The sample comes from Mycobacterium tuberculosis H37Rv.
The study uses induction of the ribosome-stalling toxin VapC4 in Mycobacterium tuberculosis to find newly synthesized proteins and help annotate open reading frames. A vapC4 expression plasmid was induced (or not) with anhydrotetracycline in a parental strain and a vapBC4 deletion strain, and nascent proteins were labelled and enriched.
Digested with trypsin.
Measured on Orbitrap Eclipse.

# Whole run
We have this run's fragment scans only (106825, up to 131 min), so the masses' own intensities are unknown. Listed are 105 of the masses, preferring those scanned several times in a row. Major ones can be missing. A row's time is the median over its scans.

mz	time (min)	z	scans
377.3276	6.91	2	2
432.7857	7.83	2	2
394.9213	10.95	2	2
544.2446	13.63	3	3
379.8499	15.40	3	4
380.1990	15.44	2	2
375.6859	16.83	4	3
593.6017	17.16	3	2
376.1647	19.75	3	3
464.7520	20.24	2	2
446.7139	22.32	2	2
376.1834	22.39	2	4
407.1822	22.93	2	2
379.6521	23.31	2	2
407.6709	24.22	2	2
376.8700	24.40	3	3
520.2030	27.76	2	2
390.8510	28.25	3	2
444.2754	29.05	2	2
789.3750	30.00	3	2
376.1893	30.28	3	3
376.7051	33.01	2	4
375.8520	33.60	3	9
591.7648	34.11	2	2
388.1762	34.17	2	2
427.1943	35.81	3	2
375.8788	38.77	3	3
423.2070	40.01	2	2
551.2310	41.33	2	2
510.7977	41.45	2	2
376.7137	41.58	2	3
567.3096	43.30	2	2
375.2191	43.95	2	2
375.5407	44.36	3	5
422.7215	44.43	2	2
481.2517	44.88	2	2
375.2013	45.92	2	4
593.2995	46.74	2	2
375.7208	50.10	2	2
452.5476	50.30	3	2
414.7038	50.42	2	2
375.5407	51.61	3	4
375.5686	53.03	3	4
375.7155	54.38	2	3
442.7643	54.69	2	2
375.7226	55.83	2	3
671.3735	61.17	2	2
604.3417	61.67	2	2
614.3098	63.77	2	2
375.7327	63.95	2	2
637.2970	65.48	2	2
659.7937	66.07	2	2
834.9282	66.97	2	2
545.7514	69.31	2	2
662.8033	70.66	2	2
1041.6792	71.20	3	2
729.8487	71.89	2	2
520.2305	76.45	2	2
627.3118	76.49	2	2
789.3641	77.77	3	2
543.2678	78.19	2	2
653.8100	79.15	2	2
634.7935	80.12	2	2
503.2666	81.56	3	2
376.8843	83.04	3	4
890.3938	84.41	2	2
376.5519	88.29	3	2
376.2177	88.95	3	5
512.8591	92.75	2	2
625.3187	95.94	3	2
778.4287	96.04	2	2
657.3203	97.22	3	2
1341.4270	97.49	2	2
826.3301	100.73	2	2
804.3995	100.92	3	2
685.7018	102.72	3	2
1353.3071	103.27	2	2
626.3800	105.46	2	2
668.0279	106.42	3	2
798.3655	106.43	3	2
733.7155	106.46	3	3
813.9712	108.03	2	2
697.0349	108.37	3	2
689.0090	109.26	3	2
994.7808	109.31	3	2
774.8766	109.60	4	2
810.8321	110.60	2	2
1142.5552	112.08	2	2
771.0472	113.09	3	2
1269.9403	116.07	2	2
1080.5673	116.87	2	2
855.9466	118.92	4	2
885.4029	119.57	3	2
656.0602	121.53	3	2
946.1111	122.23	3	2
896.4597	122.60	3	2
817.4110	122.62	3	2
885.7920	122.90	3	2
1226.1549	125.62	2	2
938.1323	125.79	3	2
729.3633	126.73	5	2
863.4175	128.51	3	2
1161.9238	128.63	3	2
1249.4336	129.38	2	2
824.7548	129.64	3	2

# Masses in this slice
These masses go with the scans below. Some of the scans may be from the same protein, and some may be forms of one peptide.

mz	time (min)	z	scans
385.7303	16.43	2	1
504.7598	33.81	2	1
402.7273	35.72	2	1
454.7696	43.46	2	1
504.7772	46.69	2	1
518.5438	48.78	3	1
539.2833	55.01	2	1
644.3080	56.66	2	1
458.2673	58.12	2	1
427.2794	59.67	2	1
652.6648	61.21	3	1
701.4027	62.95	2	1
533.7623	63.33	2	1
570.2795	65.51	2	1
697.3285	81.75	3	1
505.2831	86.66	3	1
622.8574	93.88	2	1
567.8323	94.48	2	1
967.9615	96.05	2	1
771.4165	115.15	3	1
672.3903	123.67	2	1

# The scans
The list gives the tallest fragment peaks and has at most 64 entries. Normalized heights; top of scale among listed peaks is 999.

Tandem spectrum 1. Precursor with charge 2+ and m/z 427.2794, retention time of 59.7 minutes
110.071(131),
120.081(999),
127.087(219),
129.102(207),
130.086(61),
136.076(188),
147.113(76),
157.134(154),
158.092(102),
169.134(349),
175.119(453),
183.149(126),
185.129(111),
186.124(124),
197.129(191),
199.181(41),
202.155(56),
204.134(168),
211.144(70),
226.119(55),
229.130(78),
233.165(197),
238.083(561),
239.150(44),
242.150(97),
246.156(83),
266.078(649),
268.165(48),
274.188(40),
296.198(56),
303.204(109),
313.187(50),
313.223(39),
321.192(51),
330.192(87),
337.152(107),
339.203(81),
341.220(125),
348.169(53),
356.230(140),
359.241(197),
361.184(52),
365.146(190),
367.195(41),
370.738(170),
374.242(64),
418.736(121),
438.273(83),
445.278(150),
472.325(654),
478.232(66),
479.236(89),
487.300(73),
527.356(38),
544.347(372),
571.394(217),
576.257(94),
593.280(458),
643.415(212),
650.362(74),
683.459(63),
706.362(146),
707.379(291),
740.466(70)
Peaks accounted for:
| m/z | ion |
|---|---|
| 147.113 | y(1) +K |
| 204.134 | y(2) +G |
| 303.204 | y(3) +V |
| 374.242 | y(4) +A |
| 445.278 | y(5) +A |
| 544.347 | y(6) +V |
| 643.415 | y(7) +V |
| 740.466 | y(8) +P |
| 370.738 | y(8)++ |
| 211.144 | b(2) +LP |
| 129.102 | y(1)-H2O |
| 130.086 | y(1)-NH3 |
| 186.124 | y(2)-H2O |
| 356.230 | y(4)-H2O |
| 183.149 | a(2) |
Peptide matches:
1. LPVVAAVGK (confidence 0.99)
Protein: Deoxyguanosinetriphosphate triphosphohydrolase-like protein (dgt, P9WNY7)

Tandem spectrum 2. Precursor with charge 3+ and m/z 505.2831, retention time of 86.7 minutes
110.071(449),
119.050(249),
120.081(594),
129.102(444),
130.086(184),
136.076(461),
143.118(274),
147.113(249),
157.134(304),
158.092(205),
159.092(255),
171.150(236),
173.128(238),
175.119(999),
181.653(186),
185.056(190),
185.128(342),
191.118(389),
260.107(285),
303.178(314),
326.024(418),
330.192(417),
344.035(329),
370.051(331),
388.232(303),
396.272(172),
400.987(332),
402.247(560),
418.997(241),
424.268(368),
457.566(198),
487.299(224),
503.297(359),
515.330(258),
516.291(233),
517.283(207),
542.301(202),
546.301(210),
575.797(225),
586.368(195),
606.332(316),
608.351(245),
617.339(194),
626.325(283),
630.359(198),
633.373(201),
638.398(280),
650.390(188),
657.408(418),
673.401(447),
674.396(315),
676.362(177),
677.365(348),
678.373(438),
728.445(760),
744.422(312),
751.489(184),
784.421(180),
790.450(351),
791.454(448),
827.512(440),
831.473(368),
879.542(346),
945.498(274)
Peaks accounted for:
| m/z | ion |
|---|---|
| 175.119 | y(1) +R |
| 503.297 | y(4) +NLT |
| 673.401 | y(6) +GL |
| 831.473 | y(8) +SA |
| 158.092 | y(1)-NH3 |
| 171.150 | a(2) |
Peptide matches:
1. VVDAQGLSAGLNLTR (confidence 0.90)
Protein: Deoxyguanosinetriphosphate triphosphohydrolase-like protein (dgt, P9WNY7)
Probably mixed in: DNMAHSLDDLVQR (3+), giving y(2) 303.178, y(3) 402.247, y(4) 515.330, y(5) 630.359, y(8) 945.498

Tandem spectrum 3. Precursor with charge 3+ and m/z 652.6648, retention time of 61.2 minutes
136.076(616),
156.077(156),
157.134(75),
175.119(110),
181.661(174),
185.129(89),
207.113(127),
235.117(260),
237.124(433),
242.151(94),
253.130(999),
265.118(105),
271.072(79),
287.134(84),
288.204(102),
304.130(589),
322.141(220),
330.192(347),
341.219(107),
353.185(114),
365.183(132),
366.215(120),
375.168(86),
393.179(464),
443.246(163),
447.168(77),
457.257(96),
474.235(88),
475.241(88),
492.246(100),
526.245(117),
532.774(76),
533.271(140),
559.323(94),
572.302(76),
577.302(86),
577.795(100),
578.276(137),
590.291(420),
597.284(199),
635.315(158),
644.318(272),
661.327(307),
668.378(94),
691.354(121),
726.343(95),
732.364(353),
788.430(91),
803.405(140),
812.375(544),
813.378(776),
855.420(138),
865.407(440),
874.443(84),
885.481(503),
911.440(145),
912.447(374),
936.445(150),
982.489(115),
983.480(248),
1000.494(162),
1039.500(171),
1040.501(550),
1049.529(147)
Peaks accounted for:
| m/z | ion |
|---|---|
| 175.119 | y(1) +R |
| 533.271 | y(5) |
| 590.291 | y(6) +G |
| 661.327 | y(7) +A |
| 732.364 | y(8) +A |
| 803.405 | y(9) +A |
| 874.443 | y(10) +A |
| 242.151 | b(3) +AGL |
| 341.219 | b(4) +V |
| 668.378 | b(8) |
| 287.134 | y(6)-NH3++ |
Peptide matches:
1. AGLVQAGASPTEAAAAGTEAGR (confidence 0.90)
Protein: Conserved protein (CPSA-related protein) (Rv3267, P96872)
Probably mixed in: TYGGAYIAMNSR (2+), giving b(2) 265.118, b(3) 322.141, y(5) 578.276, y(6) 691.354, b(7) 726.343, y(10) 1039.500

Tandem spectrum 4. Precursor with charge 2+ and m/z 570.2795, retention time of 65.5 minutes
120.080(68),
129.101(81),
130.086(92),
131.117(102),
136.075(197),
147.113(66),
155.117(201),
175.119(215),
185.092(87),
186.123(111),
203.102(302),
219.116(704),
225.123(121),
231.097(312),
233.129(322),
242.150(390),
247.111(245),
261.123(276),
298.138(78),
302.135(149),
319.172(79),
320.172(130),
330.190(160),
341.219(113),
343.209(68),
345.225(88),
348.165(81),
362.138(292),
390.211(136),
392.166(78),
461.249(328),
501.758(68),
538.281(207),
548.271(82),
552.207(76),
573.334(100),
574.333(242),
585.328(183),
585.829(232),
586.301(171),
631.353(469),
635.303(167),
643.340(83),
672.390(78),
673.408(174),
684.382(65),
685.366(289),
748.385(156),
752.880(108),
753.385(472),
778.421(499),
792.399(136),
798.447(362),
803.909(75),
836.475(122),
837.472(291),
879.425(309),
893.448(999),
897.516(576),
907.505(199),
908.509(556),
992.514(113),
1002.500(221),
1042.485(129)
Peaks accounted for:
| m/z | ion |
|---|---|
| 175.119 | y(1) +R |
| 319.172 | y(3) +GS |
| 390.211 | y(4) +A |
| 461.249 | y(5) +A |
| 574.333 | y(6) +L |
| 631.353 | y(7) +G |
| 778.421 | y(8) +F |
| 893.448 | y(9) +D |
| 992.514 | y(10) +V |
| 247.111 | b(2) +M[Oxidation]V |
| 362.138 | b(3) +D |
| 298.138 | b(3)-CH4SO |
| 219.116 | a(2) |
| 538.281 | prec-CH4SO++ |
| 242.150 | internal-GLA |
| 120.080 | imm F |
Peptide matches:
1. M[Oxidation]VDFGLAAGSR (confidence 0.99)
Protein: Nucleotide-binding protein Rv1421 (Rv1421, P9WFQ3)

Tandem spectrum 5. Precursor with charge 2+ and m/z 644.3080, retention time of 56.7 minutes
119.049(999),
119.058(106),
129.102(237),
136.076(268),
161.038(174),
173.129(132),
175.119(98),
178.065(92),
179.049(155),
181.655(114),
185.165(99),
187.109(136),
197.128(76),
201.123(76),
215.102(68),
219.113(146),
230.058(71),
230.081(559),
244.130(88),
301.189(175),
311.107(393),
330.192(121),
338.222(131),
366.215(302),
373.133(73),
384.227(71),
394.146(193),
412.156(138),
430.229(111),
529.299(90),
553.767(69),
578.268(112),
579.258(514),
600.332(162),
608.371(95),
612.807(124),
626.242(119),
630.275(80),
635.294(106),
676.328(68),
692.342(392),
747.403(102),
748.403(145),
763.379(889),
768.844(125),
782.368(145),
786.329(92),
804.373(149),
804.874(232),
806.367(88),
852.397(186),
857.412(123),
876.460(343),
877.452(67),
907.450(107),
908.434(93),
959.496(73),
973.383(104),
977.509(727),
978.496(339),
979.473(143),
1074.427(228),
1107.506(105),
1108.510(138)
Peaks accounted for:
| m/z | ion |
|---|---|
| 579.258 | y(6) |
| 692.342 | y(7) +I |
| 763.379 | y(8) +A |
| 876.460 | y(9) +I |
| 977.509 | y(10) +T |
| 311.107 | b(2) +YM[Oxidation] |
| 412.156 | b(3) +T |
| 129.102 | y(1)-H2O |
| 187.109 | y(2)-NH3 |
| 244.130 | y(3)-NH3 |
| 959.496 | y(10)-H2O |
| 553.767 | y(11)-H2O++ |
| 394.146 | b(3)-H2O |
| 578.268 | b(5)-H2O |
| 136.076 | imm Y |
Peptide matches:
1. YM[Oxidation]TIAIGC[Carbamidomethyl]TGGK (confidence 0.90)
Protein: Nucleotide-binding protein Rv1421 (Rv1421, P9WFQ3)

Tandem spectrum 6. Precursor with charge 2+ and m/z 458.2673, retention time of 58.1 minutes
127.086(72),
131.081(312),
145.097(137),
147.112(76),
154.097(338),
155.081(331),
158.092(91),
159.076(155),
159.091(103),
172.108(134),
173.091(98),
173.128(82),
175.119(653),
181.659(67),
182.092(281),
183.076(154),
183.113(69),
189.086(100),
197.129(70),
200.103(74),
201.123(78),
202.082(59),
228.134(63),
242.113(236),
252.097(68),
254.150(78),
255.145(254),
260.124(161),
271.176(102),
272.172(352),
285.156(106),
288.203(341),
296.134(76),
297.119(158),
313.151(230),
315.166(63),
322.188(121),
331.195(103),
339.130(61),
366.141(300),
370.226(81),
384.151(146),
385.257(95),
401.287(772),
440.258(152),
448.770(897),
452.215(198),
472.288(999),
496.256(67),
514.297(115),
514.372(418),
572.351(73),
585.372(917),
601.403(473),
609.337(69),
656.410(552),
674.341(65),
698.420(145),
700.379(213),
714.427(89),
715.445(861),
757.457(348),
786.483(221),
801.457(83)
Peaks accounted for:
| m/z | ion |
|---|---|
| 175.119 | y(1) +R |
| 272.172 | y(2) +P |
| 385.257 | y(3) +I |
| 472.288 | y(4) +S |
| 585.372 | y(5) +I |
| 656.410 | y(6) +A |
| 757.457 | y(7) +T |
| 159.076 | b(2) +SA |
| 260.124 | b(3) +T |
| 158.092 | y(1)-NH3 |
| 255.145 | y(2)-NH3 |
| 228.134 | y(4)-NH3++ |
| 370.226 | y(7)-H2O++ |
| 242.113 | b(3)-H2O |
| 313.151 | b(4)-H2O |
| 131.081 | a(2) |
Peptide matches:
1. SATAISIPR (confidence 0.99)
Protein: Conserved protein (CPSA-related protein) (Rv3267, P96872)

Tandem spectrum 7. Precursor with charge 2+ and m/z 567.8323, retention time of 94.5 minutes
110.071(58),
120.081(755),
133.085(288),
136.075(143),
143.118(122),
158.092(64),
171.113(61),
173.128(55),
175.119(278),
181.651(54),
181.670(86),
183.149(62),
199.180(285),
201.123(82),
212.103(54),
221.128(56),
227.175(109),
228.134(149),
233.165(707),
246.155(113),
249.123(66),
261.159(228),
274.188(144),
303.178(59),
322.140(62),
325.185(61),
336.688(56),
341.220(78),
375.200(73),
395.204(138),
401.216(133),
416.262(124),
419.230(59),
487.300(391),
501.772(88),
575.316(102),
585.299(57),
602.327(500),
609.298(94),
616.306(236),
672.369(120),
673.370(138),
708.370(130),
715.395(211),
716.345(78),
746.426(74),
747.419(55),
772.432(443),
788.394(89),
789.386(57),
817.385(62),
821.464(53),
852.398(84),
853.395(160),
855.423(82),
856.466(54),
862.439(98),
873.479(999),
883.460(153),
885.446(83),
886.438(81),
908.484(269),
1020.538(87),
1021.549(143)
Peaks accounted for:
| m/z | ion |
|---|---|
| 175.119 | y(1) +R |
| 395.204 | y(3) +GY |
| 609.298 | y(5) +VD |
| 708.370 | y(6) +V |
| 908.484 | y(8) +SL |
| 227.175 | b(2) +LL |
| 158.092 | y(1)-NH3 |
| 199.180 | a(2) |
| 136.075 | imm Y |
Peptide matches:
1. LLSLVVDGYR (confidence 0.99)
Protein: Nucleotide-binding protein Rv1421 (Rv1421, P9WFQ3)
Probably mixed in: LFTGIDALAGR (2+), giving b(2) 261.159, y(3) 303.178, y(4) 416.262, b(4) 419.230, y(5) 487.300, y(6) 602.327, y(8) 772.432, y(9) 873.479

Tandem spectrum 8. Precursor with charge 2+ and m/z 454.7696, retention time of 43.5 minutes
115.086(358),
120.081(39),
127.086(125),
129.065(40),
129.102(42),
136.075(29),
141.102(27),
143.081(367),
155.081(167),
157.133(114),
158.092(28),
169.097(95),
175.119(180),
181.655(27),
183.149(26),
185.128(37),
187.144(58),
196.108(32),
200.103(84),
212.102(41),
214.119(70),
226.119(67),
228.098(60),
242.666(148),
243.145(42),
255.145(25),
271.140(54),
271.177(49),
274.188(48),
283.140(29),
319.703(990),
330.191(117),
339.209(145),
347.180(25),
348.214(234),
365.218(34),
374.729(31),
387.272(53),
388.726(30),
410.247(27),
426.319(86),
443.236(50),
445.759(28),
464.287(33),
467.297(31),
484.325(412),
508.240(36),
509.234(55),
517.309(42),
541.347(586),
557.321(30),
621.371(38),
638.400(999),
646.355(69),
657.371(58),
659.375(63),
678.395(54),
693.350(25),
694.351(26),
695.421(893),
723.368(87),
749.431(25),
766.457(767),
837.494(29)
Peaks accounted for:
| m/z | ion |
|---|---|
| 175.119 | y(1) +R |
| 274.188 | y(2) +V |
| 387.272 | y(3) +L |
| 484.325 | y(4) +P |
| 541.347 | y(5) +G |
| 271.177 | y(5)++ |
| 638.400 | y(6) +P |
| 319.703 | y(6)++ |
| 695.421 | y(7) +G |
| 348.214 | y(7)++ |
| 766.457 | y(8) +A |
| 837.494 | y(9) +A |
| 143.081 | b(2) +AA |
| 214.119 | b(3) +A |
| 271.140 | b(4) +G |
| 158.092 | y(1)-NH3 |
| 467.297 | y(4)-NH3 |
| 621.371 | y(6)-NH3 |
| 678.395 | y(7)-NH3 |
| 749.431 | y(8)-NH3 |
| 196.108 | b(3)-H2O |
| 115.086 | a(2) |
| 243.145 | a(4) |
| 127.086 | internal-GP-CO |
| 129.065 | internal-AG |
| 155.081 | internal-GP |
| 200.103 | internal-AAG |
| 212.102 | internal-GPG |
| 226.119 | internal-AGP |
| 283.140 | internal-AGPG |
| 365.218 | internal-PGPL |
| 464.287 | internal-PGPLV |
Peptide matches:
1. AAAGPGPLVR (confidence 0.99)
Protein: Deoxyguanosinetriphosphate triphosphohydrolase-like protein (dgt, P9WNY7)

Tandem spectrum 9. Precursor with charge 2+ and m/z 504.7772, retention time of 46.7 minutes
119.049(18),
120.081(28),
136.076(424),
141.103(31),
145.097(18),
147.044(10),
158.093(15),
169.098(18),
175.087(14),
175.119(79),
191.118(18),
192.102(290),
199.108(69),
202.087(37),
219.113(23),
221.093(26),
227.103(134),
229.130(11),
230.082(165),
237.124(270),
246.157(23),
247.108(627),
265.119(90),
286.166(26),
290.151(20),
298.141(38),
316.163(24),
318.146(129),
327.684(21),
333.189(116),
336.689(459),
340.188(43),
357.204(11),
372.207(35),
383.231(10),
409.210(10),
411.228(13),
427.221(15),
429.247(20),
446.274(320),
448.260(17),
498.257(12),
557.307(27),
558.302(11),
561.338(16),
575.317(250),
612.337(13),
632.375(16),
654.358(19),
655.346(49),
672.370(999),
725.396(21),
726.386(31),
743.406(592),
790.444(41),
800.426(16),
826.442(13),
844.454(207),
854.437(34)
Peaks accounted for:
| m/z | ion |
|---|---|
| 175.119 | y(1) +R |
| 561.338 | y(5) |
| 632.375 | y(6) +A |
| 790.444 | y(8) +SA |
| 219.113 | b(2) +FA |
| 158.093 | y(1)-NH3 |
| 844.454 | y(9)-NH3 |
| 191.118 | a(2) |
| 120.081 | imm F |
Peptide matches:
1. FASAAIATTR (confidence 0.90)
Protein: Deoxyguanosinetriphosphate triphosphohydrolase-like protein (dgt, P9WNY7)
Probably mixed in: YTAPEISAR (2+), giving y(2) 246.157, b(2) 265.119, y(3) 333.189, y(4) 446.274, y(5) 575.317, y(6) 672.370, y(7) 743.406

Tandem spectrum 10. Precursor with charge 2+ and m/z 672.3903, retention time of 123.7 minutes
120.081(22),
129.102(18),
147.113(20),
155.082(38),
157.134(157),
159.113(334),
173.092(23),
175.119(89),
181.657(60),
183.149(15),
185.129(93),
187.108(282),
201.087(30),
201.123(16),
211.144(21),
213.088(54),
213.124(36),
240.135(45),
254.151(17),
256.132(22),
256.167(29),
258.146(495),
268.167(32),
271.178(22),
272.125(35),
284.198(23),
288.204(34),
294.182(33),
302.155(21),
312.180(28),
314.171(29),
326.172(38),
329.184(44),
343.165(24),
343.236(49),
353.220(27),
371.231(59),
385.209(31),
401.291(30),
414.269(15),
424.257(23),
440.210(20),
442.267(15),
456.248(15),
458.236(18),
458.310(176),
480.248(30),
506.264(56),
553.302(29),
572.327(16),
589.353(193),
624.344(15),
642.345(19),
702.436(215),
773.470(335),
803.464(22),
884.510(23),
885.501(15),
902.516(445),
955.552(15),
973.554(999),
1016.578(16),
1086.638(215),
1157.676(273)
Peaks accounted for:
| m/z | ion |
|---|---|
| 175.119 | y(1) +R |
| 288.204 | y(2) +L |
| 401.291 | y(3) +L |
| 458.310 | y(4) +G |
| 589.353 | y(5) +M |
| 702.436 | y(6) +L |
| 773.470 | y(7) +A |
| 902.516 | y(8) +E |
| 973.554 | y(9) +A |
| 1086.638 | y(10) +I |
| 1157.676 | y(11) +A |
| 187.108 | b(2) +SV |
| 258.146 | b(3) +A |
| 371.231 | b(4) +I |
| 442.267 | b(5) +A |
| 642.345 | b(7) +EA |
| 271.178 | y(2)-NH3 |
| 572.327 | y(5)-NH3 |
| 884.510 | y(8)-H2O |
| 955.552 | y(9)-H2O |
| 240.135 | b(3)-H2O |
| 353.220 | b(4)-H2O |
| 424.257 | b(5)-H2O |
| 553.302 | b(6)-H2O |
| 624.344 | b(7)-H2O |
| 159.113 | a(2) |
| 343.236 | a(4) |
| 157.134 | internal-AI-CO |
| 173.092 | internal-AE-CO |
| 185.129 | internal-AI |
| 201.087 | internal-AE |
| 256.167 | internal-AIA |
| 272.125 | internal-AEA |
| 284.198 | internal-VAI |
| 302.155 | internal-LMG |
| 314.171 | internal-IAE |
| 385.209 | internal-AIAE |
Peptide matches:
1. SVAIAEALMGLLR (confidence 0.99)
Protein: Nucleotide-binding protein Rv1421 (Rv1421, P9WFQ3)

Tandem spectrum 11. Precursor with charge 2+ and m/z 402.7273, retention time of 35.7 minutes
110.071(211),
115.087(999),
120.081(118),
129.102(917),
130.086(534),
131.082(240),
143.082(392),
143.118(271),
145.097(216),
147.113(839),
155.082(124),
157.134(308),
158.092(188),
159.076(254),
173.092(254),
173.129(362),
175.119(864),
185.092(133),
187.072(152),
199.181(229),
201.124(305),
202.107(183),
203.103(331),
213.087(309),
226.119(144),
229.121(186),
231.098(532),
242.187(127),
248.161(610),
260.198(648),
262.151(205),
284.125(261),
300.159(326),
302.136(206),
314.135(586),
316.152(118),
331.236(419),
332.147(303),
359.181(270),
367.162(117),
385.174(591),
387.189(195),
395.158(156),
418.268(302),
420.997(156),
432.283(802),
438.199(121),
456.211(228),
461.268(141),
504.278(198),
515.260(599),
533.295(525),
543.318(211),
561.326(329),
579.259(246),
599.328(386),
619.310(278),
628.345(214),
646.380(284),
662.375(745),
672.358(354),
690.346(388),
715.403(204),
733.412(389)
Peaks accounted for:
| m/z | ion |
|---|---|
| 147.113 | y(1) +K |
| 248.161 | y(2) +T |
| 418.268 | y(4) +AV |
| 533.295 | y(5) +D |
| 646.380 | y(6) +L |
| 733.412 | y(7) +S |
| 159.076 | b(2) +AS |
| 387.189 | b(4) +LD |
| 129.102 | y(1)-H2O |
| 130.086 | y(1)-NH3 |
| 201.124 | y(4)-NH3++ |
| 715.403 | y(7)-H2O |
| 131.082 | a(2) |
| 300.159 | internal-LDA |
| 316.152 | internal-SLD |
Peptide matches:
1. ASLDAVTK (confidence 0.99)
Protein: Deoxyguanosinetriphosphate triphosphohydrolase-like protein (dgt, P9WNY7)

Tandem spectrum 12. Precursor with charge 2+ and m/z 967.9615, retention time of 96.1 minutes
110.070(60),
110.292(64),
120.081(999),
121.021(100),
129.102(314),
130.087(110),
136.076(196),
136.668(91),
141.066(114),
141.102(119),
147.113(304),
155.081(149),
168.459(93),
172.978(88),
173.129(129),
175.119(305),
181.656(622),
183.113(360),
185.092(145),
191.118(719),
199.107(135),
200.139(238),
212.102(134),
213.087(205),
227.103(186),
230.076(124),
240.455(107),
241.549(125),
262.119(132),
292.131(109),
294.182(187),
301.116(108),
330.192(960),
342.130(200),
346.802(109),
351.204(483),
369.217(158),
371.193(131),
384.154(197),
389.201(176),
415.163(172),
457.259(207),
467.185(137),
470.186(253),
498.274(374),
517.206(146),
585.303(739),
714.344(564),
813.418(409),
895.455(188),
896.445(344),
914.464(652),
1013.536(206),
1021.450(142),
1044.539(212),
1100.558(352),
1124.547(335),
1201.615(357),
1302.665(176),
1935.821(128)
Peaks accounted for:
| m/z | ion |
|---|---|
| 147.113 | y(1) +K |
| 294.182 | y(2) +F |
| 351.204 | y(3) +G |
| 498.274 | y(4) +F |
| 585.303 | y(5) +S |
| 714.344 | y(6) +E |
| 813.418 | y(7) +V |
| 914.464 | y(8) +T |
| 1013.536 | y(9) +V |
| 1100.558 | y(10) +S |
| 1201.615 | y(11) +T |
| 1302.665 | y(12) +T |
| 1021.450 | b(12) |
| 129.102 | y(1)-H2O |
| 130.087 | y(1)-NH3 |
| 896.445 | y(8)-H2O |
| 191.118 | a(2) |
| 230.076 | internal-GGD |
| 262.119 | internal-FGG |
| 292.131 | internal-SFG |
| 301.116 | internal-DGGA |
| 389.201 | internal-TTSV |
| 120.081 | imm F |
Peptide matches:
1. AFGGDGGATTSVTVESFGFK (confidence 0.99)
Protein: Nucleotide-binding protein Rv1421 (Rv1421, P9WFQ3)

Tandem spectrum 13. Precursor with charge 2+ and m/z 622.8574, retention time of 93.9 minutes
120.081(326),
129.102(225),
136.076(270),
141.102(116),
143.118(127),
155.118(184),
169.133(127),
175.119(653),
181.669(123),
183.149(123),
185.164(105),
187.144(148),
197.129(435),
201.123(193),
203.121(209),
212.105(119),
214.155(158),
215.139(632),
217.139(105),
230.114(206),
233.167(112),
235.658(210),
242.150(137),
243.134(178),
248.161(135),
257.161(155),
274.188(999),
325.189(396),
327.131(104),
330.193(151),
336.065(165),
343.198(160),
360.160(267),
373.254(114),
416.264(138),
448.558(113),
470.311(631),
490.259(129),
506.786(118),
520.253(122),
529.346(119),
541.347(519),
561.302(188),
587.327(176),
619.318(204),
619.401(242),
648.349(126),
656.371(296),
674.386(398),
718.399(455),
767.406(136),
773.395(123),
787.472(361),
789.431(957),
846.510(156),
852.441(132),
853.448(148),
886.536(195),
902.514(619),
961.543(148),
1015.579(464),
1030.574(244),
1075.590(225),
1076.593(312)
Peaks accounted for:
| m/z | ion |
|---|---|
| 175.119 | y(1) +R |
| 274.188 | y(2) +V |
| 520.253 | y(4) +MD |
| 619.318 | y(5) +V |
| 718.399 | y(6) +V |
| 789.431 | y(7) +A |
| 902.514 | y(8) +L |
| 1030.574 | y(9) +Q |
| 215.139 | b(2) +IT |
| 343.198 | b(3) +Q |
| 257.161 | y(2)-NH3 |
| 506.786 | y(9)-H2O++ |
| 197.129 | b(2)-H2O |
| 325.189 | b(3)-H2O |
| 187.144 | a(2) |
Peptide matches:
1. ITQLAVVMDVR (confidence 0.99)
Protein: Nucleotide-binding protein Rv1421 (Rv1421, P9WFQ3)

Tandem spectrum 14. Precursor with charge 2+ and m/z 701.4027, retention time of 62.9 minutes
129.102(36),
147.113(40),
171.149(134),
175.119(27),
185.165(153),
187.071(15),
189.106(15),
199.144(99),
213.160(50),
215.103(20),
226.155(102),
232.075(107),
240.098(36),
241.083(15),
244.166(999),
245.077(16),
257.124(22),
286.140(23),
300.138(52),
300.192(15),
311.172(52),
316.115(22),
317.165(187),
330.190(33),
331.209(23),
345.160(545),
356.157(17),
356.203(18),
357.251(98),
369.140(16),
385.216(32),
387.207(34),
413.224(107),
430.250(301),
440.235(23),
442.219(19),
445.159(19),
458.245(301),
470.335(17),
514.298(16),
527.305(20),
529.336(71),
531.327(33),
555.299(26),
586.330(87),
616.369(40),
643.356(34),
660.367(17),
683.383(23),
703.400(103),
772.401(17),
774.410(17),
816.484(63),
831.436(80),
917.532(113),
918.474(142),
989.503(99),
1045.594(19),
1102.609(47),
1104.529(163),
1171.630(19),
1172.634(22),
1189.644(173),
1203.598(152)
Peaks accounted for:
| m/z | ion |
|---|---|
| 147.113 | y(1) +K |
| 529.336 | y(5) |
| 616.369 | y(6) +S |
| 703.400 | y(7) +S |
| 816.484 | y(8) +L |
| 917.532 | y(9) +T |
| 1045.594 | y(10) +Q |
| 1102.609 | y(11) +G |
| 1189.644 | y(12) +S |
| 213.160 | b(2) +VI |
| 300.192 | b(3) +S |
| 129.102 | y(1)-H2O |
| 514.298 | y(10)-H2O++ |
| 1171.630 | y(12)-H2O |
| 643.356 | y(13)-NH3++ |
| 185.165 | a(2) |
| 1172.634 | y(12)-H2O isotope |
Peptide matches:
1. VISGQTLSSPATLK (confidence 0.99)
Protein: Conserved protein (CPSA-related protein) (Rv3267, P96872)
Probably mixed in: VVVDASGNESIGVR (2+), giving y(1) 175.119, b(2) 199.144, y(3) 331.209, y(5) 531.327, y(6) 660.367, y(7) 774.410, y(8) 831.436, y(10) 989.503, y(11) 1104.529, y(12) 1203.598

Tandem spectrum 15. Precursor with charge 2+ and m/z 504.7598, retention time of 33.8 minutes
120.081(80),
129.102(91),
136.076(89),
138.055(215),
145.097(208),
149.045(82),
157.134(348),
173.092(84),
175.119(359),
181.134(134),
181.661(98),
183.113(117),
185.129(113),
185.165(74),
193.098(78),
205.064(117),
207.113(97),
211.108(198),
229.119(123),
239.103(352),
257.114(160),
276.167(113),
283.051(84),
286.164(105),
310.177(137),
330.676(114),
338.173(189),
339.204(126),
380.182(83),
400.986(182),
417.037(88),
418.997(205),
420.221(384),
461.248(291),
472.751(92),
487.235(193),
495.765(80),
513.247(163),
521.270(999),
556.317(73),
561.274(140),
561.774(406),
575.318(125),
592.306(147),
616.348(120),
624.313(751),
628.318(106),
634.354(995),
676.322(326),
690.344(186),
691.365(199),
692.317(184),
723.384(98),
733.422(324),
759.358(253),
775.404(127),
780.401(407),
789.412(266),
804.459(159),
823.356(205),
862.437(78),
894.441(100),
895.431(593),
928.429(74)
Peaks accounted for:
| m/z | ion |
|---|---|
| 175.119 | y(1) +R |
| 276.167 | y(2) +T |
| 461.248 | y(4) +GQ |
| 624.313 | y(5) +Y |
| 723.384 | y(6) +V |
| 780.401 | y(7) +G |
| 895.431 | y(8) +N[Deamidated] |
| 229.119 | b(2) +IN[Deamidated] |
| 211.108 | b(2)-H2O |
| 136.076 | imm Y |
Peptide matches:
1. IN[Deamidated]GVYGQTR (confidence 0.99)
Protein: Conserved protein (CPSA-related protein) (Rv3267, P96872)

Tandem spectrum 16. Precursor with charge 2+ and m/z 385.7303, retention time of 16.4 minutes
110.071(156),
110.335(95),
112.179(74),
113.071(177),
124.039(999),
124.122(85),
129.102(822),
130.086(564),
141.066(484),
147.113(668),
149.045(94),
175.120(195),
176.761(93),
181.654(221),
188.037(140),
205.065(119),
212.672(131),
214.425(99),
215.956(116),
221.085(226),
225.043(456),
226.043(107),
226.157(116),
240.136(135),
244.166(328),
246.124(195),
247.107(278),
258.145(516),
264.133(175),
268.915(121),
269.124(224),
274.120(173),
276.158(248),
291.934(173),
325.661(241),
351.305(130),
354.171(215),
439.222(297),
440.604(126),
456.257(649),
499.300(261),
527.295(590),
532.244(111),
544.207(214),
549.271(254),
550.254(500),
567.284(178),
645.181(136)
Peaks accounted for:
| m/z | ion |
|---|---|
| 147.113 | y(1) +K |
| 244.166 | y(2) +P |
| 258.145 | y(5)++ +AEA |
| 456.257 | b(4) |
| 527.295 | b(5) +A |
| 129.102 | y(1)-H2O |
| 130.086 | y(1)-NH3 |
| 226.157 | y(2)-H2O |
| 499.300 | a(5) |
Peptide matches:
1. RVAEAPK (confidence 0.65)
2. anything else (confidence 0.35)
Protein: Deoxyguanosinetriphosphate triphosphohydrolase-like protein (dgt, P9WNY7), if the peptide is right

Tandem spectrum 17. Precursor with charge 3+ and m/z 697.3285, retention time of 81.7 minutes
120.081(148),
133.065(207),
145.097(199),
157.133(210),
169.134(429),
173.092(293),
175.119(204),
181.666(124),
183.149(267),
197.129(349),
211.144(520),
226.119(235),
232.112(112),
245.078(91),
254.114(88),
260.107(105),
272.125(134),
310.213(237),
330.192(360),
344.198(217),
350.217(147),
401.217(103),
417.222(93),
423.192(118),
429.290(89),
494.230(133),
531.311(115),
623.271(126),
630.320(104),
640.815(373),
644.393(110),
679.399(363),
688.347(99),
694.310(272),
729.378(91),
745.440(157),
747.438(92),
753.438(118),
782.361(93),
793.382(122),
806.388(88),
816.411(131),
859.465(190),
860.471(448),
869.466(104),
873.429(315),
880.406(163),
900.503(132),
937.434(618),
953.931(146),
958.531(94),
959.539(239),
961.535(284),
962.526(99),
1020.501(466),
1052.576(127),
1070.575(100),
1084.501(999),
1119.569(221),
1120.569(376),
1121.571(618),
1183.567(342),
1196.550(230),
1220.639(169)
Peaks accounted for:
| m/z | ion |
|---|---|
| 175.119 | y(1) +R |
| 806.388 | y(7) |
| 1196.550 | y(11) |
| 157.133 | a(2) |
| 120.081 | imm F |
Peptide matches:
1. ALDEVAASHGGFEGNAQNFR (confidence 0.60)
2. anything else (confidence 0.40)
Protein: Deoxyguanosinetriphosphate triphosphohydrolase-like protein (dgt, P9WNY7), if the peptide is right

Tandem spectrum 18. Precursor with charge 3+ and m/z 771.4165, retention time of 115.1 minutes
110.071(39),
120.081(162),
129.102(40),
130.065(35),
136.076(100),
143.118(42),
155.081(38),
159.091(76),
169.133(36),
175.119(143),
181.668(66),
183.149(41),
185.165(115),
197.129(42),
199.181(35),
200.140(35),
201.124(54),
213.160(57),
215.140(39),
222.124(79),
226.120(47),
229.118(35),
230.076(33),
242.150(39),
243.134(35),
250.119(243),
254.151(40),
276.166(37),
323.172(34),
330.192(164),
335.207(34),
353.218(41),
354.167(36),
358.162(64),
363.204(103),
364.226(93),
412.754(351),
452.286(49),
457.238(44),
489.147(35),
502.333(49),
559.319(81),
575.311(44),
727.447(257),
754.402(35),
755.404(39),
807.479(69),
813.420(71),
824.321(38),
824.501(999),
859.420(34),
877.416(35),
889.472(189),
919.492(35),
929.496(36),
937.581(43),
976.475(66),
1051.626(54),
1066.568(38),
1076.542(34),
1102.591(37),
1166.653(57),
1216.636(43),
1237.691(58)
Peaks accounted for:
| m/z | ion |
|---|---|
| 175.119 | y(1) +R |
| 276.166 | y(2) +T |
| 502.333 | y(4) +LI |
| 727.447 | y(6) +PQ |
| 364.226 | y(6)++ |
| 824.501 | y(7) +P |
| 412.754 | y(7)++ |
| 937.581 | y(8) +L |
| 1051.626 | y(9) +N |
| 1166.653 | y(10) +D |
| 1237.691 | y(11) +A |
| 213.160 | b(2) +VL |
| 813.420 | b(7) |
| 976.475 | b(8) +Y |
| 807.479 | y(7)-NH3 |
| 575.311 | y(10)-NH3++ |
| 919.492 | y(16)-H2O++ |
| 185.165 | a(2) |
| 197.129 | internal-IT-H2O |
| 201.124 | internal-DL-CO |
| 215.140 | internal-IT |
| 226.120 | internal-PQ |
| 229.118 | internal-DL |
| 230.076 | internal-DN |
| 242.150 | internal-QL |
| 243.134 | internal-LE |
| 323.172 | internal-PPQ |
| 358.162 | internal-LED |
| 452.286 | internal-PQLI |
| 136.076 | imm Y |
| 159.091 | imm W |
Peptide matches:
1. VLEDLGWYVADNLPPQLITR (confidence 0.99)
Protein: Nucleotide-binding protein Rv1421 (Rv1421, P9WFQ3)

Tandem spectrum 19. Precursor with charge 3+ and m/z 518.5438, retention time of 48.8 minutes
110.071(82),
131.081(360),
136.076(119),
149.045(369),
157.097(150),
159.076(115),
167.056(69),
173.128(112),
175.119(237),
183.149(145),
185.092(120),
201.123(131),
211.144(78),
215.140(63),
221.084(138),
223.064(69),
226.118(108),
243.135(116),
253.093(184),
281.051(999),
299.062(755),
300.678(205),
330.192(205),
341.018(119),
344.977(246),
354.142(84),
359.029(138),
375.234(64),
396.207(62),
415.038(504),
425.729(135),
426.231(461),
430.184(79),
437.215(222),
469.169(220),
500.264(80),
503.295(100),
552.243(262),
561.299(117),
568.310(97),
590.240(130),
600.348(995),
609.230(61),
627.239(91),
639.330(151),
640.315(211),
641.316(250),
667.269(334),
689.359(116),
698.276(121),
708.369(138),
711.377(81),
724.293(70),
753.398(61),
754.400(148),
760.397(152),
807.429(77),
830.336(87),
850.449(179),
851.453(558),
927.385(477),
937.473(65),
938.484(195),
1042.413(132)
Peaks accounted for:
| m/z | ion |
|---|---|
| 175.119 | y(1) +R |
| 437.215 | y(3) +FD |
| 552.243 | y(4) +D |
| 667.269 | y(5) +D |
| 830.336 | y(6) +Y |
| 927.385 | y(7) +P |
| 1042.413 | y(8) +D |
| 590.240 | y(9)++ +H |
| 698.276 | y(11)++ +SE |
| 159.076 | b(2) +SA |
| 627.239 | b(6) |
| 724.293 | b(7) +P |
| 609.230 | b(6)-H2O |
| 131.081 | a(2) |
| 354.142 | internal-SEH |
| 469.169 | internal-SEHD |
| 110.071 | imm H |
| 136.076 | imm Y |
Peptide matches:
1. SASEHDPYDDFDR (confidence 0.99)
Protein: Deoxyguanosinetriphosphate triphosphohydrolase-like protein (dgt, P9WNY7)
Probably mixed in: LPQATGASTQPQLSR (3+), giving b(2) 211.144, y(3) 375.234, y(4) 503.295, b(6) 568.310, y(5) 600.348

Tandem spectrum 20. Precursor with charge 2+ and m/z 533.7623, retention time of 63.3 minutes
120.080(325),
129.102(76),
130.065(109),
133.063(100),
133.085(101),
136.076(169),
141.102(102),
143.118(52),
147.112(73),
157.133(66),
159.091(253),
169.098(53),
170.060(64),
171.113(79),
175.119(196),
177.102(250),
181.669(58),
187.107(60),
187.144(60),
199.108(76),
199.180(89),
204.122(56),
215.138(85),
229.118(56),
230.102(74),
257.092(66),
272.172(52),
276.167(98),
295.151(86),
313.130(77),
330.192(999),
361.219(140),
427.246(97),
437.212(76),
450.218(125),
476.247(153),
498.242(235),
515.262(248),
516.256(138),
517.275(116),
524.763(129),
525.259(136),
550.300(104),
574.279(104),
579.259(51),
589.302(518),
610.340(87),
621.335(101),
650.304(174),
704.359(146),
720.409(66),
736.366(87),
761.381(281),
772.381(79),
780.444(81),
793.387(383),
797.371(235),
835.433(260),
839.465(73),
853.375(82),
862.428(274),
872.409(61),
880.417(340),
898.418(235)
Peaks accounted for:
| m/z | ion |
|---|---|
| 175.119 | y(1) +R |
| 361.219 | y(3) +SV |
| 476.247 | y(4) +D |
| 704.359 | y(6) +DL |
| 761.381 | y(7) +G |
| 862.428 | y(8) +T |
| 177.102 | a(2) |
| 524.763 | prec-H2O++ |
| 120.080 | imm F |
Peptide matches:
1. GFTGDLDSVR (confidence 0.99)
Protein: Nucleotide-binding protein Rv1421 (Rv1421, P9WFQ3)

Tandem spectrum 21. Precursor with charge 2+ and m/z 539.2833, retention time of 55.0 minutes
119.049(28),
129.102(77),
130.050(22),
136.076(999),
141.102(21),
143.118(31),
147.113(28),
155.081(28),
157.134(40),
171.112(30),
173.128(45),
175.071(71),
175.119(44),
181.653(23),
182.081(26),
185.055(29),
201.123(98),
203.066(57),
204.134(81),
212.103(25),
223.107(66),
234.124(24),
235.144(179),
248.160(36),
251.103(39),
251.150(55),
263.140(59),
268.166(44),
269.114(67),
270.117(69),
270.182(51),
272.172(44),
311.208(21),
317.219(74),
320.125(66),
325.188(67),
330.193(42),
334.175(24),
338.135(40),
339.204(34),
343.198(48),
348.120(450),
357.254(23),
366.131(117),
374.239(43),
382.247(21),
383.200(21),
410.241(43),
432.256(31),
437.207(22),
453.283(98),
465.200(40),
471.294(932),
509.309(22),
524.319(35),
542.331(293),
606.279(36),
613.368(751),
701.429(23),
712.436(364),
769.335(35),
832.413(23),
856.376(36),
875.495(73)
Peaks accounted for:
| m/z | ion |
|---|---|
| 147.113 | y(1) +K |
| 204.134 | y(2) +G |
| 317.219 | y(3) +L |
| 374.239 | y(4) +G |
| 471.294 | y(5) +P |
| 542.331 | y(6) +A |
| 613.368 | y(7) +A |
| 712.436 | y(8) +V |
| 875.495 | y(9) +Y |
| 203.066 | b(2) +DS |
| 366.131 | b(3) +Y |
| 465.200 | b(4) +V |
| 129.102 | y(1)-H2O |
| 185.055 | b(2)-H2O |
| 348.120 | b(3)-H2O |
| 175.071 | a(2) |
| 338.135 | a(3) |
| 437.207 | a(4) |
| 143.118 | internal-VA-CO |
| 155.081 | internal-PG |
| 171.112 | internal-VA |
| 223.107 | internal-SY-CO |
| 235.144 | internal-YV-CO |
| 251.103 | internal-SY |
| 263.140 | internal-YV |
| 268.166 | internal-PGL |
| 325.188 | internal-PGLG |
| 334.175 | internal-YVA |
| 339.204 | internal-VAAP |
| 136.076 | imm Y |
Peptide matches:
1. DSYVAAPGLGK (confidence 0.99)
Protein: Conserved protein (CPSA-related protein) (Rv3267, P96872)

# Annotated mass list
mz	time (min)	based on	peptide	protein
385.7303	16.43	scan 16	RVAEAPK (uncertain)	dgt, if the peptide is right
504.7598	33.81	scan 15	IN[Deamidated]GVYGQTR	Conserved protein (CPSA-related protein) (P96872)
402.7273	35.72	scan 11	ASLDAVTK	dgt
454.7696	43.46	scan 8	AAAGPGPLVR	dgt
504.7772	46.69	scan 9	FASAAIATTR	dgt
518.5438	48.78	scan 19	SASEHDPYDDFDR	dgt
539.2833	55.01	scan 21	DSYVAAPGLGK	Conserved protein (CPSA-related protein) (P96872)
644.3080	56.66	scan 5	YM[Oxidation]TIAIGC[Carbamidomethyl]TGGK	Rv1421
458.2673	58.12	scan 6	SATAISIPR	Conserved protein (CPSA-related protein) (P96872)
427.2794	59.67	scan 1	LPVVAAVGK	dgt
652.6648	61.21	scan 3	AGLVQAGASPTEAAAAGTEAGR	Conserved protein (CPSA-related protein) (P96872)
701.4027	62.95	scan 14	VISGQTLSSPATLK	Conserved protein (CPSA-related protein) (P96872)
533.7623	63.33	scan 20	GFTGDLDSVR	Rv1421
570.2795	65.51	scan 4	M[Oxidation]VDFGLAAGSR	Rv1421
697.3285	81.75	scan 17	ALDEVAASHGGFEGNAQNFR (uncertain)	dgt, if the peptide is right
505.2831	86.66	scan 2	VVDAQGLSAGLNLTR	dgt
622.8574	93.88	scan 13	ITQLAVVMDVR	Rv1421
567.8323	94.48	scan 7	LLSLVVDGYR	Rv1421
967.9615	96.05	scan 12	AFGGDGGATTSVTVESFGFK	Rv1421
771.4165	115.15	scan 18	VLEDLGWYVADNLPPQLITR	Rv1421
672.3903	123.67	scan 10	SVAIAEALMGLLR	Rv1421

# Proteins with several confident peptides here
- Scans 1, 2, 8, 9, 11 and 19: 6 peptides of Deoxyguanosinetriphosphate triphosphohydrolase-like protein (dgt, P9WNY7). These scans cover residues 2-14, 146-168, 275-283 and 305-324 of its 431 residues. Scans 16 and 17 may belong here too.
- Scans 3, 6, 14, 15 and 21: 5 peptides of Conserved protein (CPSA-related protein) (Rv3267, P96872). These scans cover residues 110-129, 132-140, 145-166 and 263-276 of its 498 residues.
- Scans 4, 5, 7, 10, 12, 13, 18 and 20: 8 peptides of Nucleotide-binding protein Rv1421 (Rv1421, P9WFQ3). These scans cover residues 36-77, 80-89, 169-188, 243-252, 258-269 and 272-284 of its 301 residues.